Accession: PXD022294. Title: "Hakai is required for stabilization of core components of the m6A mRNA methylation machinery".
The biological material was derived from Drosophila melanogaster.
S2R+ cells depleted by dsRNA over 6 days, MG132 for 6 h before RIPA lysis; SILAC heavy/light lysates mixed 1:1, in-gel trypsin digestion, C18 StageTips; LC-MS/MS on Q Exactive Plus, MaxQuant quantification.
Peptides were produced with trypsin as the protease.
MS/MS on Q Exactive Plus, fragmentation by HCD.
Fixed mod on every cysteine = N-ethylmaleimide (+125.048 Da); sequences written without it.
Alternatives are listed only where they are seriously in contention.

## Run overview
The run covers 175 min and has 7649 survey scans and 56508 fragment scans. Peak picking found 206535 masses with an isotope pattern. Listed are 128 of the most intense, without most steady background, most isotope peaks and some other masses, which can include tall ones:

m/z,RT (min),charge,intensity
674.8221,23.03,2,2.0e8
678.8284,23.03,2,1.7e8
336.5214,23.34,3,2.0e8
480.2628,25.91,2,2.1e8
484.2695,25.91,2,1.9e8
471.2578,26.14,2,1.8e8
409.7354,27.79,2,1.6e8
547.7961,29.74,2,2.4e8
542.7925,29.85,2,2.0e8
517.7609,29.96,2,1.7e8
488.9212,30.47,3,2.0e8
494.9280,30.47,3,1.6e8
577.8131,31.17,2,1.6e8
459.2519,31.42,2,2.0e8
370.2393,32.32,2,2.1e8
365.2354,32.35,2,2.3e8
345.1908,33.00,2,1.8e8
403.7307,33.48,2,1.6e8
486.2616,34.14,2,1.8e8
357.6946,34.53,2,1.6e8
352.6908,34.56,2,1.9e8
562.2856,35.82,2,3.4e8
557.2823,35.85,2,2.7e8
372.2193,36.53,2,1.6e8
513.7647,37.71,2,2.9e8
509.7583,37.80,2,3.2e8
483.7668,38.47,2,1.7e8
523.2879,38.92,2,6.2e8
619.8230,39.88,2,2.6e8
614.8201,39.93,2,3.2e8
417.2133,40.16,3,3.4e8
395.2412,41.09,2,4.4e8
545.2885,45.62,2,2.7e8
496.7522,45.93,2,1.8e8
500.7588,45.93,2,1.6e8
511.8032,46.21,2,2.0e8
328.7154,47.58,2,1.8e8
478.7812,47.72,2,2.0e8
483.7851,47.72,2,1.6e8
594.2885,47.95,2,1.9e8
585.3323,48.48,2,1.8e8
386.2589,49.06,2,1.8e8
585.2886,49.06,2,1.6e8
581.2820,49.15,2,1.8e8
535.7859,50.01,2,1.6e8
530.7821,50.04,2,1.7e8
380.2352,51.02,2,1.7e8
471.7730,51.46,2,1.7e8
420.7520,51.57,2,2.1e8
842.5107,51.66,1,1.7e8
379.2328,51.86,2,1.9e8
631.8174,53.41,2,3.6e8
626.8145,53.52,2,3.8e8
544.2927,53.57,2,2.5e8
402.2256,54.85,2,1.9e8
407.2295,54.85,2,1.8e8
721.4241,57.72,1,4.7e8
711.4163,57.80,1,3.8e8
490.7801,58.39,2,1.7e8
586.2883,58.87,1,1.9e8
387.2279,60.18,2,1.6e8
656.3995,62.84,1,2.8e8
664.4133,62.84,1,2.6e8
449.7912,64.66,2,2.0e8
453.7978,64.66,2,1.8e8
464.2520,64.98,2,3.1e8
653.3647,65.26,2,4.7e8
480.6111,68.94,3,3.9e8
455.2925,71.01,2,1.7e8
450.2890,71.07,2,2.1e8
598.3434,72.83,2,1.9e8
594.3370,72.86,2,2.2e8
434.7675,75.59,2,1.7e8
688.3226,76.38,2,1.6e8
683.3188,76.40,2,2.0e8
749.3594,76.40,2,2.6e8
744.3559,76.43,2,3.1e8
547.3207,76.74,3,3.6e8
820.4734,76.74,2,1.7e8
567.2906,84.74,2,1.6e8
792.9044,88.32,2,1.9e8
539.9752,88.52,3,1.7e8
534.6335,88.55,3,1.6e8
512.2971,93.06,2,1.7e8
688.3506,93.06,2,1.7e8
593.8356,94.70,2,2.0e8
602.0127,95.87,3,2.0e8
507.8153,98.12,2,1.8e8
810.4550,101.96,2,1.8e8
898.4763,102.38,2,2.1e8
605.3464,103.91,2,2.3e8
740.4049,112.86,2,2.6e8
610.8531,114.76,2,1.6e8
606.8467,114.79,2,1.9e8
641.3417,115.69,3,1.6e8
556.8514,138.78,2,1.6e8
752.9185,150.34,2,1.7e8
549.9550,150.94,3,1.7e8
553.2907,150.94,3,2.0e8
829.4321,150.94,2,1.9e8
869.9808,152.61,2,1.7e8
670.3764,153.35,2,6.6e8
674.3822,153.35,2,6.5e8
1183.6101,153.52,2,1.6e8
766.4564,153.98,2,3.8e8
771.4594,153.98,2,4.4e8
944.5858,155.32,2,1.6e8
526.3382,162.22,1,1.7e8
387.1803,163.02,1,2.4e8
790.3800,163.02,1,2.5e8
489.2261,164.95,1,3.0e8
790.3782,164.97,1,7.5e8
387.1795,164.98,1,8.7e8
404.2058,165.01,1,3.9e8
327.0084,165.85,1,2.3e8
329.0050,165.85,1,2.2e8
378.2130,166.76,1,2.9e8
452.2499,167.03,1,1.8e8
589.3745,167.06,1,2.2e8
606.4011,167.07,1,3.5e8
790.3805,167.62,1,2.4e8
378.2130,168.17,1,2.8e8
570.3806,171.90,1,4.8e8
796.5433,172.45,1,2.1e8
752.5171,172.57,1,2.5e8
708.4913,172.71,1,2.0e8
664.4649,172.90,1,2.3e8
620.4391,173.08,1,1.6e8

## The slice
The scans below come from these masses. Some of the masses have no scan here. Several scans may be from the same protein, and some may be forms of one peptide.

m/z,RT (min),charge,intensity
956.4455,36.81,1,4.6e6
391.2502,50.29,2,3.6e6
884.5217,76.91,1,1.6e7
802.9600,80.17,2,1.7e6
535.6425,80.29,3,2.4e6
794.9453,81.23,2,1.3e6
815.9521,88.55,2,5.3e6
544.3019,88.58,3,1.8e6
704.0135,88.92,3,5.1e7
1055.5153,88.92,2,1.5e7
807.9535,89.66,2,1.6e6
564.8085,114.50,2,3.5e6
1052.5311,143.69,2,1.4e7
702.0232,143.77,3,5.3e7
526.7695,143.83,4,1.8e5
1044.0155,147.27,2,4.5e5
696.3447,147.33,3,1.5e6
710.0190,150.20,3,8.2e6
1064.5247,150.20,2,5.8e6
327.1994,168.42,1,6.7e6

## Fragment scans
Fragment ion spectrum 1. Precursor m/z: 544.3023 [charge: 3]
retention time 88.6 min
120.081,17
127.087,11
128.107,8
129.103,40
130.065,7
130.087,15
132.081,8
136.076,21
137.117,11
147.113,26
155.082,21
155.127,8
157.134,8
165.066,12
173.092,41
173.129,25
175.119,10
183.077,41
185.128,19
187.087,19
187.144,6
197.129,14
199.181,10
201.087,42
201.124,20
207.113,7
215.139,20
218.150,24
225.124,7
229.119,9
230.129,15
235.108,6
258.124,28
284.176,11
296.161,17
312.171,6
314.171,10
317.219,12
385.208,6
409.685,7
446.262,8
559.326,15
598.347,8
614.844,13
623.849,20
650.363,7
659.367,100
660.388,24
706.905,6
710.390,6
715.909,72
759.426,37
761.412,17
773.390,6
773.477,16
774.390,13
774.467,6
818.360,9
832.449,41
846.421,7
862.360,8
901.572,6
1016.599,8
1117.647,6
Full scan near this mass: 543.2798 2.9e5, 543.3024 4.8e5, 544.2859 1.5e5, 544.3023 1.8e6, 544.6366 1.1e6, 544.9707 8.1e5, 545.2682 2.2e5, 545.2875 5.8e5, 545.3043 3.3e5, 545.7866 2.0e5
Possible sequences:
1. (ac)-ASLAETDKITLEVAK 85%
Protein: V-type proton ATPase catalytic subunit A isoform 2 (Vha68-2, Q27331)
Interpreted peaks:
120.081,17 = n/a
127.087,11 = n/a
128.107,8 = n/a
129.103,40 = y_1-18
130.065,7 = n/a
130.087,15 = y_1-17
132.081,8 = n/a
136.076,21 = n/a
137.117,11 = n/a
147.113,26 = y_1
155.082,21 = n/a
155.127,8 = n/a
157.134,8 = internal-LA-28
165.066,12 = n/a
173.092,41 = a_2
173.129,25 = n/a
175.119,10 = n/a
183.077,41 = b_2-18
185.128,19 = internal-LA
187.087,19 = n/a
187.144,6 = internal-IT-28
197.129,14 = internal-IT-18
199.181,10 = n/a
201.087,42 = b_2
201.124,20 = y_2-17
207.113,7 = n/a
215.139,20 = internal-IT
218.150,24 = y_2
225.124,7 = n/a
229.119,9 = internal-EV
230.129,15 = n/a
235.108,6 = n/a
258.124,28 = n/a
284.176,11 = n/a
296.161,17 = b_3-18
312.171,6 = n/a
314.171,10 = b_3
317.219,12 = y_3
385.208,6 = b_4
409.685,7 = n/a
446.262,8 = y_4
559.326,15 = y_10(2+)
598.347,8 = n/a
614.844,13 = y_11-18(2+)
623.849,20 = y_11(2+)
650.363,7 = y_12-18(2+)
659.367,100 = y_12(2+)
660.388,24 = y_6
706.905,6 = y_13-18(2+)
710.390,6 = n/a
715.909,72 = y_13(2+)
759.426,37 = y_14(2+)
761.412,17 = n/a
773.390,6 = n/a
773.477,16 = y_7
774.390,13 = n/a
774.467,6 = n/a
818.360,9 = n/a
832.449,41 = n/a
846.421,7 = n/a
862.360,8 = n/a
901.572,6 = y_8
1016.599,8 = y_9
1117.647,6 = y_10

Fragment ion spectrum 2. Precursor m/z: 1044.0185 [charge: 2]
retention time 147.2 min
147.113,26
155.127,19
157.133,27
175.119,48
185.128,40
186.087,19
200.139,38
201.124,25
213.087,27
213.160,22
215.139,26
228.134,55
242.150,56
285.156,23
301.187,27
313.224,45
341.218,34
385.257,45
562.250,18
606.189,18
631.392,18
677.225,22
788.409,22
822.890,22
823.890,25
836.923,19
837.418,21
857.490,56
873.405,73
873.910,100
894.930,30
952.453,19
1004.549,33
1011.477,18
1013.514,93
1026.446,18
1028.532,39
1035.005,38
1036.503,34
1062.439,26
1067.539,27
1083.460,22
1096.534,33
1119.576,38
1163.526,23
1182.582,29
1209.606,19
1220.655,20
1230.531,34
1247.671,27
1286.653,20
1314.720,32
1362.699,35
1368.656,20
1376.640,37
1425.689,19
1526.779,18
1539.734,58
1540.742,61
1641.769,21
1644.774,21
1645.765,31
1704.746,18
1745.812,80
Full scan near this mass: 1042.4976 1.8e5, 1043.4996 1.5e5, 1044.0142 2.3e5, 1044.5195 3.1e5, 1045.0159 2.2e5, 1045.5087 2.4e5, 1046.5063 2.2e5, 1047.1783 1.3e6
Possible sequences:
1. ALDDFYDKN(deam)FPEFVPLR 90%
Protein: V-type proton ATPase catalytic subunit A isoform 2 (Vha68-2, Q27331)
Interpreted peaks:
147.113,26 = n/a
155.127,19 = n/a
157.133,27 = a_2
175.119,48 = y_1
185.128,40 = b_2
186.087,19 = n/a
200.139,38 = n/a
201.124,25 = n/a
213.087,27 = n/a
213.160,22 = n/a
215.139,26 = n/a
228.134,55 = n/a
242.150,56 = n/a
285.156,23 = n/a
301.187,27 = n/a
313.224,45 = n/a
341.218,34 = n/a
385.257,45 = y_3
562.250,18 = b_5
606.189,18 = n/a
631.392,18 = y_5
677.225,22 = n/a
788.409,22 = n/a
822.890,22 = n/a
823.890,25 = n/a
836.923,19 = y_13(2+)
837.418,21 = y_13(2+) 13C
857.490,56 = y_7
873.405,73 = n/a
873.910,100 = n/a
894.930,30 = n/a
952.453,19 = n/a
1004.549,33 = y_8
1011.477,18 = n/a
1013.514,93 = n/a
1026.446,18 = n/a
1028.532,39 = n/a
1035.005,38 = parent-18(2+)
1036.503,34 = n/a
1062.439,26 = n/a
1067.539,27 = n/a
1083.460,22 = b_9
1096.534,33 = n/a
1119.576,38 = y_9
1163.526,23 = n/a
1182.582,29 = n/a
1209.606,19 = n/a
1220.655,20 = n/a
1230.531,34 = b_10
1247.671,27 = y_10
1286.653,20 = n/a
1314.720,32 = n/a
1362.699,35 = y_11
1368.656,20 = n/a
1376.640,37 = n/a
1425.689,19 = n/a
1526.779,18 = n/a
1539.734,58 = n/a
1540.742,61 = n/a
1641.769,21 = n/a
1644.774,21 = n/a
1645.765,31 = n/a
1704.746,18 = n/a
1745.812,80 = n/a

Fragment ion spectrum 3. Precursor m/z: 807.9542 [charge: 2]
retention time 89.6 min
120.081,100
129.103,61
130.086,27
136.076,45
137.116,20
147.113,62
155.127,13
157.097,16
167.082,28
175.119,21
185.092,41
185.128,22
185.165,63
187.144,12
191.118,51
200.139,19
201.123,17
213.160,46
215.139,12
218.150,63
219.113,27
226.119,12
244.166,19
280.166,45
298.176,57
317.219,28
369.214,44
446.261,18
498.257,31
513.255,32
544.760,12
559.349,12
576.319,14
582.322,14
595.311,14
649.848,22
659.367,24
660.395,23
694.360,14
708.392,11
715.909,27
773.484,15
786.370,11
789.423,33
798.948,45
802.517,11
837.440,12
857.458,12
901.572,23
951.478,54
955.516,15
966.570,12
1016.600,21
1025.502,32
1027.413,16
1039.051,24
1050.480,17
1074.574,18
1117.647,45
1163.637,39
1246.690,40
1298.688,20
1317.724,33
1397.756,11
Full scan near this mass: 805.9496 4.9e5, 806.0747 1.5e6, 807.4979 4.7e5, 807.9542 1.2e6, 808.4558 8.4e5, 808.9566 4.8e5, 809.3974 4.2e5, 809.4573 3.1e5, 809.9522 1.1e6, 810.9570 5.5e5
Relative to scan 1, this peptide measures about 15.99 Da lighter. Recurring here: that scan's y_4, y_6, y_7, y_8, y_9, y_10, y_12(2+) and y_13(2+). Shifted by that mass: scan 1's b_2 to 185.092, b_3 to 298.176, b_4 to 369.214.
Possible sequences:
1. (+26)-ASLAETDKITLEVAK 85%
Protein: V-type proton ATPase catalytic subunit A isoform 2 (Vha68-2, Q27331)
Interpreted peaks:
120.081,100 = n/a
129.103,61 = y_1-18
130.086,27 = y_1-17
136.076,45 = n/a
137.116,20 = n/a
147.113,62 = y_1
155.127,13 = n/a
157.097,16 = a_2
167.082,28 = b_2-18
175.119,21 = n/a
185.092,41 = b_2
185.128,22 = internal-LA
185.165,63 = n/a
187.144,12 = internal-IT-28
191.118,51 = n/a
200.139,19 = y_2-18
201.123,17 = y_2-17
213.160,46 = n/a
215.139,12 = internal-IT
218.150,63 = y_2
219.113,27 = n/a
226.119,12 = n/a
244.166,19 = n/a
280.166,45 = b_3-18
298.176,57 = b_3
317.219,28 = y_3
369.214,44 = b_4
446.261,18 = y_4
498.257,31 = b_5
513.255,32 = n/a
544.760,12 = n/a
559.349,12 = y_5
576.319,14 = b_11-18(2+)
582.322,14 = n/a
595.311,14 = n/a
649.848,22 = b_12(2+)
659.367,24 = y_12(2+)
660.395,23 = y_6
694.360,14 = n/a
708.392,11 = n/a
715.909,27 = y_13(2+)
773.484,15 = y_7
786.370,11 = n/a
789.423,33 = n/a
798.948,45 = parent-18(2+)
802.517,11 = n/a
837.440,12 = n/a
857.458,12 = n/a
901.572,23 = y_8
951.478,54 = n/a
955.516,15 = b_9
966.570,12 = n/a
1016.600,21 = y_9
1025.502,32 = n/a
1027.413,16 = n/a
1039.051,24 = n/a
1050.480,17 = n/a
1074.574,18 = n/a
1117.647,45 = y_10
1163.637,39 = n/a
1246.690,40 = y_11
1298.688,20 = b_12
1317.724,33 = y_12
1397.756,11 = b_13

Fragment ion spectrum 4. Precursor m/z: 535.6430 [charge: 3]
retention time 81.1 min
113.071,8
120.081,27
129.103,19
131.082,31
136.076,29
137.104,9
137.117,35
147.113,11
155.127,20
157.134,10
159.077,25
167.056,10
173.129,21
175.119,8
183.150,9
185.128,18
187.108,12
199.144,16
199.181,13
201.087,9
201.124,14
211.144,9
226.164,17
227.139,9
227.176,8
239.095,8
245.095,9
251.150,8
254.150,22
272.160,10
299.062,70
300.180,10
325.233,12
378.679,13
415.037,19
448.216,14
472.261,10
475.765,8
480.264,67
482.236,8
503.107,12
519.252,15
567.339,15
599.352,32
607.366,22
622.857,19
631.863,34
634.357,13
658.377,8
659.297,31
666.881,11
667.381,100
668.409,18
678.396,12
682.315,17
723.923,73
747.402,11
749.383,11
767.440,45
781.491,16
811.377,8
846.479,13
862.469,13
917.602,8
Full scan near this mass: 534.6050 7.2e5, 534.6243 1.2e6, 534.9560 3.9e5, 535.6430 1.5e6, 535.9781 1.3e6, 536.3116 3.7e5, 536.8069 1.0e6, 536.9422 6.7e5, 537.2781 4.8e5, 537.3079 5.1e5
Possible sequences:
1. ASLAETDK(+8)ITLEVAK(+8) 99%
Protein: V-type proton ATPase catalytic subunit A isoform 2 (Vha68-2, Q27331)
Interpreted peaks:
113.071,8 = n/a
120.081,27 = n/a
129.103,19 = n/a
131.082,31 = a_2
136.076,29 = n/a
137.104,9 = n/a
137.117,35 = y_1-18
147.113,11 = n/a
155.127,20 = y_1
157.134,10 = n/a
159.077,25 = b_2
167.056,10 = n/a
173.129,21 = n/a
175.119,8 = n/a
183.150,9 = n/a
185.128,18 = n/a
187.108,12 = n/a
199.144,16 = n/a
199.181,13 = n/a
201.087,9 = n/a
201.124,14 = n/a
211.144,9 = n/a
226.164,17 = y_2
227.139,9 = n/a
227.176,8 = n/a
239.095,8 = n/a
245.095,9 = n/a
251.150,8 = n/a
254.150,22 = b_3-18
272.160,10 = b_3
299.062,70 = n/a
300.180,10 = n/a
325.233,12 = y_3
378.679,13 = n/a
415.037,19 = n/a
448.216,14 = n/a
472.261,10 = n/a
475.765,8 = n/a
480.264,67 = n/a
482.236,8 = internal-ETDK(+8)
503.107,12 = n/a
519.252,15 = n/a
567.339,15 = y_10(2+)
599.352,32 = n/a
607.366,22 = n/a
622.857,19 = y_11-18(2+)
631.863,34 = y_11(2+)
634.357,13 = n/a
658.377,8 = y_12-18(2+)
659.297,31 = n/a
666.881,11 = n/a
667.381,100 = y_12(2+)
668.409,18 = y_6
678.396,12 = n/a
682.315,17 = n/a
723.923,73 = y_13(2+)
747.402,11 = n/a
749.383,11 = n/a
767.440,45 = y_14(2+)
781.491,16 = y_7
811.377,8 = n/a
846.479,13 = n/a
862.469,13 = n/a
917.602,8 = y_8

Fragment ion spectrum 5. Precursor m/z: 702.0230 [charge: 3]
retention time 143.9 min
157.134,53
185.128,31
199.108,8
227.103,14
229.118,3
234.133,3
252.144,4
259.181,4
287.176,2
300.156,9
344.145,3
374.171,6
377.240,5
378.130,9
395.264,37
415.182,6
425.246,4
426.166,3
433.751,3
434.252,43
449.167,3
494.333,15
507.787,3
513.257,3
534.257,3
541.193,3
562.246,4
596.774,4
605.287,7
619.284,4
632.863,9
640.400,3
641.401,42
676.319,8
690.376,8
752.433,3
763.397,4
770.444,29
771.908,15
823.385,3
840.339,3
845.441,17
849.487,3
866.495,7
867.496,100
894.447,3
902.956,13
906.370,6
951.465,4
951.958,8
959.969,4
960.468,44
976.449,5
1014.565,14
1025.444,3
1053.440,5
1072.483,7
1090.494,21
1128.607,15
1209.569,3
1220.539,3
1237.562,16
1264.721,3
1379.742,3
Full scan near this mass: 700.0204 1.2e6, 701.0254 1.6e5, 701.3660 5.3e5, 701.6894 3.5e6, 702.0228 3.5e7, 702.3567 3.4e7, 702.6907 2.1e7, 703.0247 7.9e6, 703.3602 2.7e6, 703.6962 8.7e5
Relative to scan 2, this peptide measures about 17.02 Da heavier. Shared peaks include scan 2's b_2 and b_5. Shifted by that mass, divided by the ion's charge: scan 2's y_10 to 1264.721, y_11 to 1379.742, y_13(2+) to 845.441.
Possible sequences:
1. ALDDFYDK(+8)NFPEFVPLR(+10) 99%
Protein: V-type proton ATPase catalytic subunit A isoform 2 (Vha68-2, Q27331)
Interpreted peaks:
157.134,53 = a_2
185.128,31 = b_2
199.108,8 = internal-PE-28
227.103,14 = internal-PE
229.118,3 = internal-LD
234.133,3 = n/a
252.144,4 = internal-DK(+8)
259.181,4 = n/a
287.176,2 = n/a
300.156,9 = b_3
344.145,3 = internal-LDD
374.171,6 = internal-FPE
377.240,5 = n/a
378.130,9 = internal-DDF
395.264,37 = y_3
415.182,6 = b_4
425.246,4 = y_7-18(2+)
426.166,3 = internal-DFY
433.751,3 = n/a
434.252,43 = y_7(2+)
449.167,3 = n/a
494.333,15 = y_4
507.787,3 = y_8(2+)
513.257,3 = internal-DK(+8)NF
534.257,3 = a_5
541.193,3 = internal-DDFY
562.246,4 = b_5
596.774,4 = n/a
605.287,7 = n/a
619.284,4 = b_10(2+)
632.863,9 = y_10(2+)
640.400,3 = n/a
641.401,42 = y_5
676.319,8 = n/a
690.376,8 = y_11(2+)
752.433,3 = y_6-18
763.397,4 = y_12-17(2+)
770.444,29 = y_6
771.908,15 = y_12(2+)
823.385,3 = n/a
840.339,3 = b_7
845.441,17 = y_13(2+)
849.487,3 = y_7-18
866.495,7 = n/a
867.496,100 = y_7
894.447,3 = y_14-17(2+)
902.956,13 = y_14(2+)
906.370,6 = n/a
951.465,4 = b_16-18(2+)
951.958,8 = b_16-17(2+)
959.969,4 = n/a
960.468,44 = b_16(2+)
976.449,5 = b_8
1014.565,14 = y_8
1025.444,3 = n/a
1053.440,5 = n/a
1072.483,7 = b_9-18
1090.494,21 = b_9
1128.607,15 = y_9
1209.569,3 = a_10
1220.539,3 = b_10-17
1237.562,16 = b_10
1264.721,3 = y_10
1379.742,3 = y_11

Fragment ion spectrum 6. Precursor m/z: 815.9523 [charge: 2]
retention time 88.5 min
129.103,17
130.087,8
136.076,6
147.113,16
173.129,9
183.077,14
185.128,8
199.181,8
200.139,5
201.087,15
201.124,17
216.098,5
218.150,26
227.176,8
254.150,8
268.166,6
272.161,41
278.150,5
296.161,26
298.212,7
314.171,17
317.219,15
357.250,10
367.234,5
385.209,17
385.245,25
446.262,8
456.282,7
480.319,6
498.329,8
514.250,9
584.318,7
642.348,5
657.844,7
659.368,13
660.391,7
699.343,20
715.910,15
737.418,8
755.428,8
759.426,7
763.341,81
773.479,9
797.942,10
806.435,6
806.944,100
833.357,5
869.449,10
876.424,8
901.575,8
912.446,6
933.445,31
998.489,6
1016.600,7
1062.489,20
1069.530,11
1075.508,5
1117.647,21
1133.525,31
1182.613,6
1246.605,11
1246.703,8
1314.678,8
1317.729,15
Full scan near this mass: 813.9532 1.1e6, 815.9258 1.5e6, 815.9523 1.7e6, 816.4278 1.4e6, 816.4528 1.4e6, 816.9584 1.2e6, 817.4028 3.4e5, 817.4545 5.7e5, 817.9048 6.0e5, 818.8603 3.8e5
The same neutral mass as scan 1, in a different charge state and at about the same time. Recurring here: that scan's y_6, y_7, y_8, y_9, y_10, y_12(2+), y_13(2+) and y_14(2+).
Possible sequences:
1. (ac)-ASLAETDKITLEVAK 85%
Protein: V-type proton ATPase catalytic subunit A isoform 2 (Vha68-2, Q27331)
Interpreted peaks:
129.103,17 = y_1-18
130.087,8 = y_1-17
136.076,6 = n/a
147.113,16 = y_1
173.129,9 = n/a
183.077,14 = b_2-18
185.128,8 = internal-LA
199.181,8 = n/a
200.139,5 = y_2-18
201.087,15 = b_2
201.124,17 = y_2-17
216.098,5 = n/a
218.150,26 = y_2
227.176,8 = n/a
254.150,8 = internal-SLA-18
268.166,6 = n/a
272.161,41 = internal-SLA
278.150,5 = n/a
296.161,26 = b_3-18
298.212,7 = n/a
314.171,17 = b_3
317.219,15 = y_3
357.250,10 = n/a
367.234,5 = n/a
385.209,17 = b_4
385.245,25 = n/a
446.262,8 = y_4
456.282,7 = n/a
480.319,6 = n/a
498.329,8 = n/a
514.250,9 = b_5
584.318,7 = b_11-18(2+)
642.348,5 = n/a
657.844,7 = b_12(2+)
659.368,13 = y_12(2+)
660.391,7 = y_6
699.343,20 = n/a
715.910,15 = y_13(2+)
737.418,8 = n/a
755.428,8 = n/a
759.426,7 = y_14(2+)
763.341,81 = n/a
773.479,9 = y_7
797.942,10 = n/a
806.435,6 = n/a
806.944,100 = parent-18(2+)
833.357,5 = n/a
869.449,10 = n/a
876.424,8 = n/a
901.575,8 = y_8
912.446,6 = n/a
933.445,31 = n/a
998.489,6 = n/a
1016.600,7 = y_9
1062.489,20 = n/a
1069.530,11 = n/a
1075.508,5 = n/a
1117.647,21 = y_10
1133.525,31 = n/a
1182.613,6 = n/a
1246.605,11 = n/a
1246.703,8 = n/a
1314.678,8 = b_12
1317.729,15 = y_12

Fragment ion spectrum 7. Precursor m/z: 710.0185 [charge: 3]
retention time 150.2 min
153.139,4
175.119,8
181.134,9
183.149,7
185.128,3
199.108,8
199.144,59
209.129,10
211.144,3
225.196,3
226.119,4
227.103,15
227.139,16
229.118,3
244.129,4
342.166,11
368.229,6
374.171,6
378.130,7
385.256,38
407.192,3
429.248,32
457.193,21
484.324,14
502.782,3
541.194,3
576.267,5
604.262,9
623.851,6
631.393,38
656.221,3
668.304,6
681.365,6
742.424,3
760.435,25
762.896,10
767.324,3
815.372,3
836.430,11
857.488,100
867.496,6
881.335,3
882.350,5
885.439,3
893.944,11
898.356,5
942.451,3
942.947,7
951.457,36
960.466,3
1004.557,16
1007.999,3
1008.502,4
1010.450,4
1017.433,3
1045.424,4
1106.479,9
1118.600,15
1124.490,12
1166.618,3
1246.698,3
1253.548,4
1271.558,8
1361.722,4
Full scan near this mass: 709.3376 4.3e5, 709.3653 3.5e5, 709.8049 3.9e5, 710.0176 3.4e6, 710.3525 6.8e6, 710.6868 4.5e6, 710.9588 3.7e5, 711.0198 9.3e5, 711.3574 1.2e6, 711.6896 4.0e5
Compared with scan 2, the neutral mass is about 41.01 Da heavier. The peaks in common include that scan's y_1, y_3, y_5, y_7 and y_8. Shifted by that mass: that scan's b_9 to 1124.490, b_10 to 1271.558.
Possible sequences:
1. (ac)-ALDDFYDKNFPEFVPLR 85%
Protein: V-type proton ATPase catalytic subunit A isoform 2 (Vha68-2, Q27331)
Interpreted peaks:
153.139,4 = n/a
175.119,8 = y_1
181.134,9 = n/a
183.149,7 = internal-PL-28
185.128,3 = n/a
199.108,8 = internal-PE-28
199.144,59 = a_2
209.129,10 = b_2-18
211.144,3 = internal-PL
225.196,3 = n/a
226.119,4 = n/a
227.103,15 = internal-PE
227.139,16 = b_2
229.118,3 = internal-LD
244.129,4 = internal-DK
342.166,11 = b_3
368.229,6 = y_3-17
374.171,6 = internal-FPE
378.130,7 = internal-DDF
385.256,38 = y_3
407.192,3 = internal-YDK
429.248,32 = y_7(2+)
457.193,21 = b_4
484.324,14 = y_4
502.782,3 = y_8(2+)
541.194,3 = internal-DDFY
576.267,5 = a_5
604.262,9 = b_5
623.851,6 = y_10(2+)
631.393,38 = y_5
656.221,3 = n/a
668.304,6 = n/a
681.365,6 = y_11(2+)
742.424,3 = y_6-18
760.435,25 = y_6
762.896,10 = y_12(2+)
767.324,3 = b_6
815.372,3 = n/a
836.430,11 = y_13(2+)
857.488,100 = y_7
867.496,6 = n/a
881.335,3 = n/a
882.350,5 = b_7
885.439,3 = y_14-17(2+)
893.944,11 = y_14(2+)
898.356,5 = n/a
942.451,3 = y_15-18(2+)
942.947,7 = y_15-17(2+)
951.457,36 = y_15(2+)
960.466,3 = n/a
1004.557,16 = y_8
1007.999,3 = y_16(2+)
1008.502,4 = y_16(2+) 13C
1010.450,4 = b_8
1017.433,3 = n/a
1045.424,4 = n/a
1106.479,9 = b_9-18
1118.600,15 = y_9
1124.490,12 = b_9
1166.618,3 = n/a
1246.698,3 = y_10
1253.548,4 = b_10-18
1271.558,8 = b_10
1361.722,4 = y_11

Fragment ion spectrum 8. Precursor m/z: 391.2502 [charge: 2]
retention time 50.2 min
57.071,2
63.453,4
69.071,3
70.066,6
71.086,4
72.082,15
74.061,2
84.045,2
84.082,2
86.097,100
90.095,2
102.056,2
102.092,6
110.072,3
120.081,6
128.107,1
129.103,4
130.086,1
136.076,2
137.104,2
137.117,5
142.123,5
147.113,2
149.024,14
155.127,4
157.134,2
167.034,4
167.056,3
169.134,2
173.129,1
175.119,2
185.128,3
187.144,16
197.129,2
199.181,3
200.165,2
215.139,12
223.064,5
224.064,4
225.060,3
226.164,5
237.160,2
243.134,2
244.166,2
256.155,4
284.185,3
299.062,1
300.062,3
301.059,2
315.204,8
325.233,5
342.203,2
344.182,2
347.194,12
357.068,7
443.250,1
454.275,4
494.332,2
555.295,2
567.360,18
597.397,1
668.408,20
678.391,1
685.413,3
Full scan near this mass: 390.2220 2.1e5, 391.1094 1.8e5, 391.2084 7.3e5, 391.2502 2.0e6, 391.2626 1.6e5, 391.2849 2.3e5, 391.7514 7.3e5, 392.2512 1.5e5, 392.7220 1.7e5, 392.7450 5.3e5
Relative to scan 4, the neutral mass is about 823.42 Da lighter. Shared peaks include scan 4's y_1, y_2, y_3 and y_6.
Possible sequences:
1. ITLEVAK(+8) 99%
Protein: V-type proton ATPase catalytic subunit A isoform 2 (Vha68-2, Q27331)
Interpreted peaks:
57.071,2 = n/a
63.453,4 = n/a
69.071,3 = n/a
70.066,6 = n/a
71.086,4 = n/a
72.082,15 = imm(V)
74.061,2 = imm(T)
84.045,2 = imm(E-18)
84.082,2 = n/a
86.097,100 = imm(L/I)
90.095,2 = n/a
102.056,2 = imm(E)
102.092,6 = n/a
110.072,3 = n/a
120.081,6 = n/a
128.107,1 = n/a
129.103,4 = n/a
130.086,1 = n/a
136.076,2 = n/a
137.104,2 = n/a
137.117,5 = y_1-18
142.123,5 = n/a
147.113,2 = n/a
149.024,14 = n/a
155.127,4 = y_1
157.134,2 = n/a
167.034,4 = n/a
167.056,3 = n/a
169.134,2 = n/a
173.129,1 = n/a
175.119,2 = n/a
185.128,3 = n/a
187.144,16 = a_2
197.129,2 = b_2-18
199.181,3 = n/a
200.165,2 = n/a
215.139,12 = b_2
223.064,5 = n/a
224.064,4 = n/a
225.060,3 = n/a
226.164,5 = y_2
237.160,2 = n/a
243.134,2 = internal-LE
244.166,2 = n/a
256.155,4 = n/a
284.185,3 = y_5(2+)
299.062,1 = n/a
300.062,3 = n/a
301.059,2 = n/a
315.204,8 = n/a
325.233,5 = y_3
342.203,2 = internal-LEV
344.182,2 = internal-TLE
347.194,12 = n/a
357.068,7 = n/a
443.250,1 = internal-TLEV
454.275,4 = y_4
494.332,2 = n/a
555.295,2 = n/a
567.360,18 = y_5
597.397,1 = n/a
668.408,20 = y_6
678.391,1 = n/a
685.413,3 = n/a

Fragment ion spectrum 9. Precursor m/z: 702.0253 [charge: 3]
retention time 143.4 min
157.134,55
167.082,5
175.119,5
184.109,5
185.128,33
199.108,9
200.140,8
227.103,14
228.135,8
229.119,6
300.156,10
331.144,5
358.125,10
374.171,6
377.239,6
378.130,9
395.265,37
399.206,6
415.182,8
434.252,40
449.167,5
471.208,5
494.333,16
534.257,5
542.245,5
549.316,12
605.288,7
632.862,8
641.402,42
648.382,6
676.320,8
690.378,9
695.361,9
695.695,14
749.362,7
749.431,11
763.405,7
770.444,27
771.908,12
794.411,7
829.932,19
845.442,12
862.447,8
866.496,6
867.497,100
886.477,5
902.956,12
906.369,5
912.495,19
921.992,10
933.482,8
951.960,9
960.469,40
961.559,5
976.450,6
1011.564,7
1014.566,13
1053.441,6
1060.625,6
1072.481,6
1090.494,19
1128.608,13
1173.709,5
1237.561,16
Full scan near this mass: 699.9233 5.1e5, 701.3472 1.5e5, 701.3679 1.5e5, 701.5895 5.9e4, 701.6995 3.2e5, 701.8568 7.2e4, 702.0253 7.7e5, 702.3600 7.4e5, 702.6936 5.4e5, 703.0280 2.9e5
The same precursor as scan 5 and at about the same time. Shared peaks include scan 5's y_7(2+), y_8, y_9, y_10(2+), y_11(2+), y_12(2+), y_13(2+) and y_14(2+).
Possible sequences:
1. ALDDFYDK(+8)NFPEFVPLR(+10) 99%
Protein: V-type proton ATPase catalytic subunit A isoform 2 (Vha68-2, Q27331)
Interpreted peaks:
157.134,55 = a_2
167.082,5 = n/a
175.119,5 = n/a
184.109,5 = n/a
185.128,33 = b_2
199.108,9 = internal-PE-28
200.140,8 = n/a
227.103,14 = internal-PE
228.135,8 = n/a
229.119,6 = internal-LD
300.156,10 = b_3
331.144,5 = n/a
358.125,10 = n/a
374.171,6 = internal-FPE
377.239,6 = n/a
378.130,9 = internal-DDF
395.265,37 = y_3
399.206,6 = n/a
415.182,8 = b_4
434.252,40 = y_7(2+)
449.167,5 = n/a
471.208,5 = n/a
494.333,16 = y_4
534.257,5 = n/a
542.245,5 = n/a
549.316,12 = n/a
605.288,7 = n/a
632.862,8 = y_10(2+)
641.402,42 = y_5
648.382,6 = n/a
676.320,8 = n/a
690.378,9 = y_11(2+)
695.361,9 = n/a
695.695,14 = n/a
749.362,7 = n/a
749.431,11 = n/a
763.405,7 = n/a
770.444,27 = y_6
771.908,12 = y_12(2+)
794.411,7 = n/a
829.932,19 = n/a
845.442,12 = y_13(2+)
862.447,8 = n/a
866.496,6 = n/a
867.497,100 = y_7
886.477,5 = n/a
902.956,12 = y_14(2+)
906.369,5 = n/a
912.495,19 = n/a
921.992,10 = n/a
933.482,8 = n/a
951.960,9 = b_16-17(2+)
960.469,40 = b_16(2+)
961.559,5 = n/a
976.450,6 = b_8
1011.564,7 = n/a
1014.566,13 = y_8
1053.441,6 = n/a
1060.625,6 = n/a
1072.481,6 = b_9-18
1090.494,19 = b_9
1128.608,13 = y_9
1173.709,5 = n/a
1237.561,16 = b_10

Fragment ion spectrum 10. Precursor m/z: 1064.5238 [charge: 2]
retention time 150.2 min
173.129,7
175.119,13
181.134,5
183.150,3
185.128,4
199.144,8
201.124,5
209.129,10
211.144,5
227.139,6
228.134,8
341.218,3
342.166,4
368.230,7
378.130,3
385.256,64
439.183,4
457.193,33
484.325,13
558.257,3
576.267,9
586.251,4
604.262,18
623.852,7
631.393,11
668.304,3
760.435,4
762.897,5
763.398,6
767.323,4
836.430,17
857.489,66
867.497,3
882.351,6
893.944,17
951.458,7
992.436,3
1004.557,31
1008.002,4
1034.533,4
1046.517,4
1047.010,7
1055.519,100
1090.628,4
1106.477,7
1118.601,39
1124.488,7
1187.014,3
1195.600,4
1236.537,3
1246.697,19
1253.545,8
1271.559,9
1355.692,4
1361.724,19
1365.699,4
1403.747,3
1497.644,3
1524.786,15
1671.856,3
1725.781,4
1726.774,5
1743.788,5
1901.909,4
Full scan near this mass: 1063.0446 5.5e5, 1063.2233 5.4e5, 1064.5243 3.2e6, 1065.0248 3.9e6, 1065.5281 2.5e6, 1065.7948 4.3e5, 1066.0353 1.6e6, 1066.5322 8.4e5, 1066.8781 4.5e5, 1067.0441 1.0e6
The same neutral mass as scan 7, in a different charge state and at about the same time. Recurring here: that scan's y_10, y_10(2+), y_11, y_12(2+), y_13(2+), y_14(2+), y_15(2+) and y_16(2+).
Possible sequences:
1. (ac)-ALDDFYDKNFPEFVPLR 70%
Protein: V-type proton ATPase catalytic subunit A isoform 2 (Vha68-2, Q27331), if the peptide is right
Interpreted peaks:
173.129,7 = n/a
175.119,13 = y_1
181.134,5 = n/a
183.150,3 = internal-PL-28
185.128,4 = n/a
199.144,8 = a_2
201.124,5 = n/a
209.129,10 = b_2-18
211.144,5 = internal-PL
227.139,6 = b_2
228.134,8 = n/a
341.218,3 = n/a
342.166,4 = b_3
368.230,7 = y_3-17
378.130,3 = internal-DDF
385.256,64 = y_3
439.183,4 = b_4-18
457.193,33 = b_4
484.325,13 = y_4
558.257,3 = n/a
576.267,9 = a_5
586.251,4 = b_5-18
604.262,18 = b_5
623.852,7 = y_10(2+)
631.393,11 = y_5
668.304,3 = n/a
760.435,4 = y_6
762.897,5 = y_12(2+)
763.398,6 = y_12(2+) 13C
767.323,4 = b_6
836.430,17 = y_13(2+)
857.489,66 = y_7
867.497,3 = n/a
882.351,6 = b_7
893.944,17 = y_14(2+)
951.458,7 = y_15(2+)
992.436,3 = b_8-18
1004.557,31 = y_8
1008.002,4 = y_16(2+)
1034.533,4 = n/a
1046.517,4 = n/a
1047.010,7 = n/a
1055.519,100 = parent-18(2+)
1090.628,4 = n/a
1106.477,7 = b_9-18
1118.601,39 = y_9
1124.488,7 = b_9
1187.014,3 = n/a
1195.600,4 = n/a
1236.537,3 = n/a
1246.697,19 = y_10
1253.545,8 = b_10-18
1271.559,9 = b_10
1355.692,4 = n/a
1361.724,19 = y_11
1365.699,4 = n/a
1403.747,3 = n/a
1497.644,3 = b_12
1524.786,15 = y_12
1671.856,3 = y_13
1725.781,4 = b_14-18
1726.774,5 = b_14-17
1743.788,5 = b_14
1901.909,4 = y_15

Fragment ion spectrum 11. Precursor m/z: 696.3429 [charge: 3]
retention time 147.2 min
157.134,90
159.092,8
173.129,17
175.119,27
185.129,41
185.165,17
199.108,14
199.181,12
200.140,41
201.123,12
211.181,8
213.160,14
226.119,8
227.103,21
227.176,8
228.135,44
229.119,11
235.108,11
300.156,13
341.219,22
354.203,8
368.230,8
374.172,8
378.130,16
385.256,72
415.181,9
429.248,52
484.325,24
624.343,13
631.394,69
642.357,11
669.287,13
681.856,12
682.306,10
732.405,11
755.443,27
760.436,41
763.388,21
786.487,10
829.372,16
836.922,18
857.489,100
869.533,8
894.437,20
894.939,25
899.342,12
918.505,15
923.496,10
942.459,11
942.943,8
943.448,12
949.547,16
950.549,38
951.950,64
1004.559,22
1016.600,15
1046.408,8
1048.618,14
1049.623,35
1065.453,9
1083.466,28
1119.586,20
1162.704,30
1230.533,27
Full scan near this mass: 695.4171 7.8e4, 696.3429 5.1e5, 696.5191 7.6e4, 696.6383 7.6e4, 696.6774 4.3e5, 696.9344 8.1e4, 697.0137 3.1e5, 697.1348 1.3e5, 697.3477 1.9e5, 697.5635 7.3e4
The same neutral mass as scan 2, in a different charge state and at about the same time. Recurring here: that scan's b_10, y_1, y_3, y_5, y_7, y_8, y_9 and y_13(2+).
Possible sequences:
1. ALDDFYDKN(deam)FPEFVPLR 99%
Protein: V-type proton ATPase catalytic subunit A isoform 2 (Vha68-2, Q27331)
Interpreted peaks:
157.134,90 = a_2
159.092,8 = n/a
173.129,17 = n/a
175.119,27 = y_1
185.129,41 = b_2
185.165,17 = n/a
199.108,14 = internal-PE-28
199.181,12 = n/a
200.140,41 = n/a
201.123,12 = internal-LD-28
211.181,8 = n/a
213.160,14 = n/a
226.119,8 = n/a
227.103,21 = internal-PE
227.176,8 = n/a
228.135,44 = n/a
229.119,11 = internal-LD
235.108,11 = n/a
300.156,13 = b_3
341.219,22 = n/a
354.203,8 = n/a
368.230,8 = y_3-17
374.172,8 = internal-FPE
378.130,16 = internal-DDF
385.256,72 = y_3
415.181,9 = b_4
429.248,52 = y_7(2+)
484.325,24 = y_4
624.343,13 = y_10(2+)
631.394,69 = y_5
642.357,11 = n/a
669.287,13 = n/a
681.856,12 = y_11(2+)
682.306,10 = n/a
732.405,11 = n/a
755.443,27 = n/a
760.436,41 = y_6
763.388,21 = y_12(2+)
786.487,10 = n/a
829.372,16 = n/a
836.922,18 = y_13(2+)
857.489,100 = y_7
869.533,8 = n/a
894.437,20 = y_14(2+)
894.939,25 = y_14(2+) 13C
899.342,12 = n/a
918.505,15 = n/a
923.496,10 = n/a
942.459,11 = n/a
942.943,8 = y_15-18(2+)
943.448,12 = y_15-18(2+) 13C
949.547,16 = n/a
950.549,38 = n/a
951.950,64 = y_15(2+)
1004.559,22 = y_8
1016.600,15 = n/a
1046.408,8 = n/a
1048.618,14 = n/a
1049.623,35 = n/a
1065.453,9 = b_9-18
1083.466,28 = b_9
1119.586,20 = y_9
1162.704,30 = n/a
1230.533,27 = b_10

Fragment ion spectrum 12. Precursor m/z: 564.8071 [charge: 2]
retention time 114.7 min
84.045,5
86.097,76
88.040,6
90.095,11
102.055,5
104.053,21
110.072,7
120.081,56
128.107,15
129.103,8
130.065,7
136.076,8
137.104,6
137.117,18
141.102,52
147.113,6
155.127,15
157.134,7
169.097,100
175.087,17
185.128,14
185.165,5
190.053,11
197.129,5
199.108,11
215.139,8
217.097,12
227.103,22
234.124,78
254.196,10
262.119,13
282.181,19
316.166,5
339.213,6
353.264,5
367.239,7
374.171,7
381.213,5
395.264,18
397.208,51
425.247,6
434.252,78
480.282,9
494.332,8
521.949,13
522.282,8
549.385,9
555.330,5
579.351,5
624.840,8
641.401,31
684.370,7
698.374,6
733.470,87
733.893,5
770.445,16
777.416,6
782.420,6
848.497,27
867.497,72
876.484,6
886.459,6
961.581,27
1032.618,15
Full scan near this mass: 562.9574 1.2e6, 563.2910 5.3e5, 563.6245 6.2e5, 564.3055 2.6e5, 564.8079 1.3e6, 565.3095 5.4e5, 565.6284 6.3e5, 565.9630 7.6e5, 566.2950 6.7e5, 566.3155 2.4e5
Relative to scan 5, this peptide measures about 975.45 Da lighter. Shared peaks include that scan's y_3, y_4, y_5, y_6, y_7 and y_7(2+). Moved by the same mass: scan 5's b_10 to 262.119 (b_2 here).
Possible sequences:
1. NFPEFVPLR(+10) 99%
Protein: V-type proton ATPase catalytic subunit A isoform 2 (Vha68-2, Q27331)
Interpreted peaks:
84.045,5 = imm(E-18)
86.097,76 = imm(L/I)
88.040,6 = n/a
90.095,11 = n/a
102.055,5 = imm(E)
104.053,21 = n/a
110.072,7 = n/a
120.081,56 = imm(F)
128.107,15 = n/a
129.103,8 = n/a
130.065,7 = n/a
136.076,8 = n/a
137.104,6 = n/a
137.117,18 = n/a
141.102,52 = n/a
147.113,6 = n/a
155.127,15 = n/a
157.134,7 = n/a
169.097,100 = n/a
175.087,17 = n/a
185.128,14 = y_1
185.165,5 = n/a
190.053,11 = n/a
197.129,5 = n/a
199.108,11 = n/a
215.139,8 = n/a
217.097,12 = n/a
227.103,22 = n/a
234.124,78 = a_2
254.196,10 = n/a
262.119,13 = b_2
282.181,19 = n/a
316.166,5 = n/a
339.213,6 = n/a
353.264,5 = n/a
367.239,7 = n/a
374.171,7 = internal-FPE
381.213,5 = n/a
395.264,18 = y_3
397.208,51 = n/a
425.247,6 = y_7-18(2+)
434.252,78 = y_7(2+)
480.282,9 = n/a
494.332,8 = y_4
521.949,13 = n/a
522.282,8 = n/a
549.385,9 = n/a
555.330,5 = n/a
579.351,5 = n/a
624.840,8 = n/a
641.401,31 = y_5
684.370,7 = n/a
698.374,6 = n/a
733.470,87 = n/a
733.893,5 = n/a
770.445,16 = y_6
777.416,6 = n/a
782.420,6 = n/a
848.497,27 = n/a
867.497,72 = y_7
876.484,6 = n/a
886.459,6 = n/a
961.581,27 = n/a
1032.618,15 = n/a

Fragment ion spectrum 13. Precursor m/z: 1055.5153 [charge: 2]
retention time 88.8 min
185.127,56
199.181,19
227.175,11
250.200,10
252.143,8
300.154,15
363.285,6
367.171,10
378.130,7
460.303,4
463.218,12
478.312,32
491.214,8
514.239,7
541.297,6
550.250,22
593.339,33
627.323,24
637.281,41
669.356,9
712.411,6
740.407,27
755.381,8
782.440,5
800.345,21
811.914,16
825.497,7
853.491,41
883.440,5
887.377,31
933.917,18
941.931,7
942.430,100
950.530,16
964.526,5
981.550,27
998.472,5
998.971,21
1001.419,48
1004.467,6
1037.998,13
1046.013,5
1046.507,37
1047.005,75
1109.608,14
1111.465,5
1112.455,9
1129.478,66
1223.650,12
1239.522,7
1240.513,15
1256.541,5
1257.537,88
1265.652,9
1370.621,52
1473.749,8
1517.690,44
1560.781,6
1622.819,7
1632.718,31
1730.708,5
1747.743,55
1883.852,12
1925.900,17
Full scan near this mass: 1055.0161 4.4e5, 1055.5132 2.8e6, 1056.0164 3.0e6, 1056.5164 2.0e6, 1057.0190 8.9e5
Possible sequences:
1. LLK(+8)DDFLQQNSYSSYDR(+10) 99%
Protein: V-type proton ATPase catalytic subunit A isoform 2 (Vha68-2, Q27331)
Interpreted peaks:
185.127,56 = y_1
199.181,19 = a_2
227.175,11 = b_2
250.200,10 = internal-LK(+8)
252.143,8 = internal-K(+8)D
300.154,15 = y_2
363.285,6 = b_3
367.171,10 = internal-K(+8)DD
378.130,7 = internal-DDF
460.303,4 = b_4-18
463.218,12 = y_3
478.312,32 = b_4
491.214,8 = internal-DDFL
514.239,7 = internal-K(+8)DDF
541.297,6 = n/a
550.250,22 = y_4
593.339,33 = b_5
627.323,24 = n/a
637.281,41 = y_5
669.356,9 = n/a
712.411,6 = a_6
740.407,27 = b_6
755.381,8 = n/a
782.440,5 = n/a
800.345,21 = y_6
811.914,16 = n/a
825.497,7 = a_7
853.491,41 = b_7
883.440,5 = n/a
887.377,31 = y_7
933.917,18 = y_15-17(2+)
941.931,7 = n/a
942.430,100 = y_15(2+)
950.530,16 = n/a
964.526,5 = b_8-17
981.550,27 = b_8
998.472,5 = n/a
998.971,21 = y_16(2+)
1001.419,48 = y_8
1004.467,6 = n/a
1037.998,13 = n/a
1046.013,5 = n/a
1046.507,37 = parent-18(2+)
1047.005,75 = parent-17(2+)
1109.608,14 = b_9
1111.465,5 = y_9-18
1112.455,9 = y_9-17
1129.478,66 = y_9
1223.650,12 = b_10
1239.522,7 = y_10-18
1240.513,15 = y_10-17
1256.541,5 = n/a
1257.537,88 = y_10
1265.652,9 = n/a
1370.621,52 = y_11
1473.749,8 = b_12
1517.690,44 = y_12
1560.781,6 = b_13
1622.819,7 = n/a
1632.718,31 = y_13
1730.708,5 = y_14-17
1747.743,55 = y_14
1883.852,12 = y_15
1925.900,17 = b_16

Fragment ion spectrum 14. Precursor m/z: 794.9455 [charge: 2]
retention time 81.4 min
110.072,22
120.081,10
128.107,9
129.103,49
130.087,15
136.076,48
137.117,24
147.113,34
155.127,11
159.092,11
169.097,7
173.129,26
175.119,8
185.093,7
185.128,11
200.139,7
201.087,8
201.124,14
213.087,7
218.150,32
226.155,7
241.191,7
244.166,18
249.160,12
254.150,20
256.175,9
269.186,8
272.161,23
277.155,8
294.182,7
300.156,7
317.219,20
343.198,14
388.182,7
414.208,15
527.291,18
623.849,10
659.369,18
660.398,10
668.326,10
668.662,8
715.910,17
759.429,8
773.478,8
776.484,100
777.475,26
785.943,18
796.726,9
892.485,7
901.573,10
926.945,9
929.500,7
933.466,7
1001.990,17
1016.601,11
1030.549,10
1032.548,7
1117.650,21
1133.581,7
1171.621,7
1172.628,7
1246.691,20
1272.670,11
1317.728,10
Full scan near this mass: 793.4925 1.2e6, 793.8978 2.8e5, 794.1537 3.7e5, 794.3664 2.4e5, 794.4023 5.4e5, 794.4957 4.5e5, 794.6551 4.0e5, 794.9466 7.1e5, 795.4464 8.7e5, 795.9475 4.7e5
Compared with scan 4, this peptide measures about 16.03 Da lighter. Shared peaks include that scan's b_3. Shifted by that mass, divided by the ion's charge: scan 4's y_8 to 901.573, y_11(2+) to 623.849, y_12(2+) to 659.369, y_13(2+) to 715.910, y_14(2+) to 759.429.
Possible sequences:
1. ASLAETDKITLEVAK 99%
Protein: V-type proton ATPase catalytic subunit A isoform 2 (Vha68-2, Q27331)
Interpreted peaks:
110.072,22 = n/a
120.081,10 = n/a
128.107,9 = n/a
129.103,49 = y_1-18
130.087,15 = y_1-17
136.076,48 = n/a
137.117,24 = n/a
147.113,34 = y_1
155.127,11 = n/a
159.092,11 = n/a
169.097,7 = n/a
173.129,26 = n/a
175.119,8 = n/a
185.093,7 = n/a
185.128,11 = n/a
200.139,7 = y_2-18
201.087,8 = n/a
201.124,14 = y_2-17
213.087,7 = n/a
218.150,32 = y_2
226.155,7 = n/a
241.191,7 = n/a
244.166,18 = a_3
249.160,12 = n/a
254.150,20 = b_3-18
256.175,9 = n/a
269.186,8 = n/a
272.161,23 = b_3
277.155,8 = n/a
294.182,7 = n/a
300.156,7 = internal-EVA
317.219,20 = y_3
343.198,14 = b_4
388.182,7 = n/a
414.208,15 = n/a
527.291,18 = n/a
623.849,10 = y_11(2+)
659.369,18 = y_12(2+)
660.398,10 = y_6
668.326,10 = n/a
668.662,8 = n/a
715.910,17 = y_13(2+)
759.429,8 = y_14(2+)
773.478,8 = y_7
776.484,100 = n/a
777.475,26 = n/a
785.943,18 = parent-18(2+)
796.726,9 = n/a
892.485,7 = n/a
901.573,10 = y_8
926.945,9 = n/a
929.500,7 = b_9
933.466,7 = n/a
1001.990,17 = n/a
1016.601,11 = y_9
1030.549,10 = b_10
1032.548,7 = n/a
1117.650,21 = y_10
1133.581,7 = n/a
1171.621,7 = n/a
1172.628,7 = n/a
1246.691,20 = y_11
1272.670,11 = b_12
1317.728,10 = y_12

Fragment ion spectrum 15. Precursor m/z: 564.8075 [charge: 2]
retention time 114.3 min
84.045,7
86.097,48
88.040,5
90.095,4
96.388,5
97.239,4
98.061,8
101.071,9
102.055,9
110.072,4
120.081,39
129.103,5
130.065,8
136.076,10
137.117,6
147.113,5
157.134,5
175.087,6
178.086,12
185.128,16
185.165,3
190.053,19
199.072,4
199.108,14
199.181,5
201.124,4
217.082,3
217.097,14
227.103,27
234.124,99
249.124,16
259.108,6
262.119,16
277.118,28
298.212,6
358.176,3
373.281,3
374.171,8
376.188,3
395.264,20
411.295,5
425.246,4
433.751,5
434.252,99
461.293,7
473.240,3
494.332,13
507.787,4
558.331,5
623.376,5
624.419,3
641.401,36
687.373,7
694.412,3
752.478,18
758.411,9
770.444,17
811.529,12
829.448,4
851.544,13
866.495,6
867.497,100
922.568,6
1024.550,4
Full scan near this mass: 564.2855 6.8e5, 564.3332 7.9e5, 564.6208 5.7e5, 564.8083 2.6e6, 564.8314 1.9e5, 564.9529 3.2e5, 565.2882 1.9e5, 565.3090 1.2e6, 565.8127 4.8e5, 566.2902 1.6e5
The same precursor as scan 12 and at about the same time. Shared peaks include that scan's b_2, y_1, y_3, y_4, y_5, y_6, y_7 and y_7(2+).
Possible sequences:
1. NFPEFVPLR(+10) 99%
Protein: V-type proton ATPase catalytic subunit A isoform 2 (Vha68-2, Q27331)
Interpreted peaks:
84.045,7 = imm(E-18)
86.097,48 = imm(L/I)
88.040,5 = n/a
90.095,4 = n/a
96.388,5 = n/a
97.239,4 = n/a
98.061,8 = n/a
101.071,9 = n/a
102.055,9 = imm(E)
110.072,4 = n/a
120.081,39 = imm(F)
129.103,5 = n/a
130.065,8 = n/a
136.076,10 = n/a
137.117,6 = n/a
147.113,5 = n/a
157.134,5 = n/a
175.087,6 = n/a
178.086,12 = n/a
185.128,16 = y_1
185.165,3 = n/a
190.053,19 = n/a
199.072,4 = n/a
199.108,14 = internal-PE-28
199.181,5 = n/a
201.124,4 = n/a
217.082,3 = n/a
217.097,14 = n/a
227.103,27 = internal-PE
234.124,99 = a_2
249.124,16 = internal-EF-28
259.108,6 = internal-EF-18
262.119,16 = b_2
277.118,28 = internal-EF
298.212,6 = y_2
358.176,3 = internal-EFV-18
373.281,3 = n/a
374.171,8 = internal-FPE
376.188,3 = internal-EFV
395.264,20 = y_3
411.295,5 = n/a
425.246,4 = y_7-18(2+)
433.751,5 = n/a
434.252,99 = y_7(2+)
461.293,7 = n/a
473.240,3 = internal-PEFV
494.332,13 = y_4
507.787,4 = y_8(2+)
558.331,5 = n/a
623.376,5 = n/a
624.419,3 = n/a
641.401,36 = y_5
687.373,7 = n/a
694.412,3 = n/a
752.478,18 = n/a
758.411,9 = n/a
770.444,17 = y_6
811.529,12 = n/a
829.448,4 = n/a
851.544,13 = n/a
866.495,6 = n/a
867.497,100 = y_7
922.568,6 = n/a
1024.550,4 = n/a

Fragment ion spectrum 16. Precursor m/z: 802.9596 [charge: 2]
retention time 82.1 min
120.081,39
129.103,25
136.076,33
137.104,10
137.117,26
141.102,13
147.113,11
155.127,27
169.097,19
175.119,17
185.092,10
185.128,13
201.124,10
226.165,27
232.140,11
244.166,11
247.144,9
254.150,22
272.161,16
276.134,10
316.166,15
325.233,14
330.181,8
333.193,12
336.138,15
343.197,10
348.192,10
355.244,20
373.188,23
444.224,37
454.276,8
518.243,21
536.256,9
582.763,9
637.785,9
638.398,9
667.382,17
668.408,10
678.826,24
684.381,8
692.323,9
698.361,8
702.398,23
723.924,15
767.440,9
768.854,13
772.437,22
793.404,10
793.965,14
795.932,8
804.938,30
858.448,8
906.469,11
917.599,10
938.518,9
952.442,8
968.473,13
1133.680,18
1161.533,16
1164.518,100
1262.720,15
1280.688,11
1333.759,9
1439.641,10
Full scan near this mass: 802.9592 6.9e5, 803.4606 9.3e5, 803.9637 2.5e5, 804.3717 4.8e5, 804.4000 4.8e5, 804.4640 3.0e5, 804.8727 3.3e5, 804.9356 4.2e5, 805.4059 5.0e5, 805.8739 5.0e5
The same neutral mass as scan 4, in a different charge state. Shared peaks include that scan's y_1, y_2, y_3, y_6, y_8, y_12(2+), y_13(2+) and y_14(2+).
Possible sequences:
1. ASLAETDK(+8)ITLEVAK(+8) 99%
Protein: V-type proton ATPase catalytic subunit A isoform 2 (Vha68-2, Q27331)
Interpreted peaks:
120.081,39 = n/a
129.103,25 = n/a
136.076,33 = n/a
137.104,10 = n/a
137.117,26 = y_1-18
141.102,13 = n/a
147.113,11 = n/a
155.127,27 = y_1
169.097,19 = n/a
175.119,17 = n/a
185.092,10 = n/a
185.128,13 = n/a
201.124,10 = n/a
226.165,27 = y_2
232.140,11 = n/a
244.166,11 = a_3
247.144,9 = n/a
254.150,22 = b_3-18
272.161,16 = b_3
276.134,10 = n/a
316.166,15 = n/a
325.233,14 = y_3
330.181,8 = n/a
333.193,12 = n/a
336.138,15 = n/a
343.197,10 = b_4
348.192,10 = n/a
355.244,20 = n/a
373.188,23 = n/a
444.224,37 = n/a
454.276,8 = y_4
518.243,21 = n/a
536.256,9 = n/a
582.763,9 = n/a
637.785,9 = n/a
638.398,9 = n/a
667.382,17 = y_12(2+)
668.408,10 = y_6
678.826,24 = n/a
684.381,8 = n/a
692.323,9 = n/a
698.361,8 = n/a
702.398,23 = n/a
723.924,15 = y_13(2+)
767.440,9 = y_14(2+)
768.854,13 = n/a
772.437,22 = n/a
793.404,10 = n/a
793.965,14 = n/a
795.932,8 = n/a
804.938,30 = n/a
858.448,8 = n/a
906.469,11 = n/a
917.599,10 = y_8
938.518,9 = n/a
952.442,8 = n/a
968.473,13 = n/a
1133.680,18 = y_10
1161.533,16 = n/a
1164.518,100 = n/a
1262.720,15 = y_11
1280.688,11 = b_12
1333.759,9 = y_12
1439.641,10 = n/a

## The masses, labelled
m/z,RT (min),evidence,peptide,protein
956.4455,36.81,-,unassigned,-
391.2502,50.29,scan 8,ITLEVAK(+8),Vha68-2
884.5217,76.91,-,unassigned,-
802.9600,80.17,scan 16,ASLAETDK(+8)ITLEVAK(+8),Vha68-2
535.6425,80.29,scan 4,ASLAETDK(+8)ITLEVAK(+8),Vha68-2
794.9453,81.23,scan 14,ASLAETDKITLEVAK,Vha68-2
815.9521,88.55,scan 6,(ac)-ASLAETDKITLEVAK,Vha68-2
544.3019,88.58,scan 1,(ac)-ASLAETDKITLEVAK,Vha68-2
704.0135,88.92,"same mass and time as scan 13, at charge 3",LLK(+8)DDFLQQNSYSSYDR(+10),Vha68-2
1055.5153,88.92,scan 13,LLK(+8)DDFLQQNSYSSYDR(+10),Vha68-2
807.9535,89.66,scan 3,(+26)-ASLAETDKITLEVAK,Vha68-2
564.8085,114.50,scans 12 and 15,NFPEFVPLR(+10),Vha68-2
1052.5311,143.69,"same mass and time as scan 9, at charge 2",ALDDFYDK(+8)NFPEFVPLR(+10),Vha68-2
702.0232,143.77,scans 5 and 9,ALDDFYDK(+8)NFPEFVPLR(+10),Vha68-2
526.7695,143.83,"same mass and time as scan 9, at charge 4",ALDDFYDK(+8)NFPEFVPLR(+10),Vha68-2
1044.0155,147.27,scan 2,ALDDFYDKN(deam)FPEFVPLR,Vha68-2
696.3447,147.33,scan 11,ALDDFYDKN(deam)FPEFVPLR,Vha68-2
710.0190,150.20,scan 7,(ac)-ALDDFYDKNFPEFVPLR,Vha68-2
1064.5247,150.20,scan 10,(ac)-ALDDFYDKNFPEFVPLR (uncertain),"Vha68-2, if the peptide is right"
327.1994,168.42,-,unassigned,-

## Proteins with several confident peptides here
- Scans 1, 2, 3, 4, 5, 6, 7, 8, 9, 11, 12, 13, 14, 15 and 16: 5 peptides of V-type proton ATPase catalytic subunit A isoform 2 (Vha68-2, Q27331). These scans cover residues 457-473 and 496-527 of its 614 residues. Scan 10 may belong here too.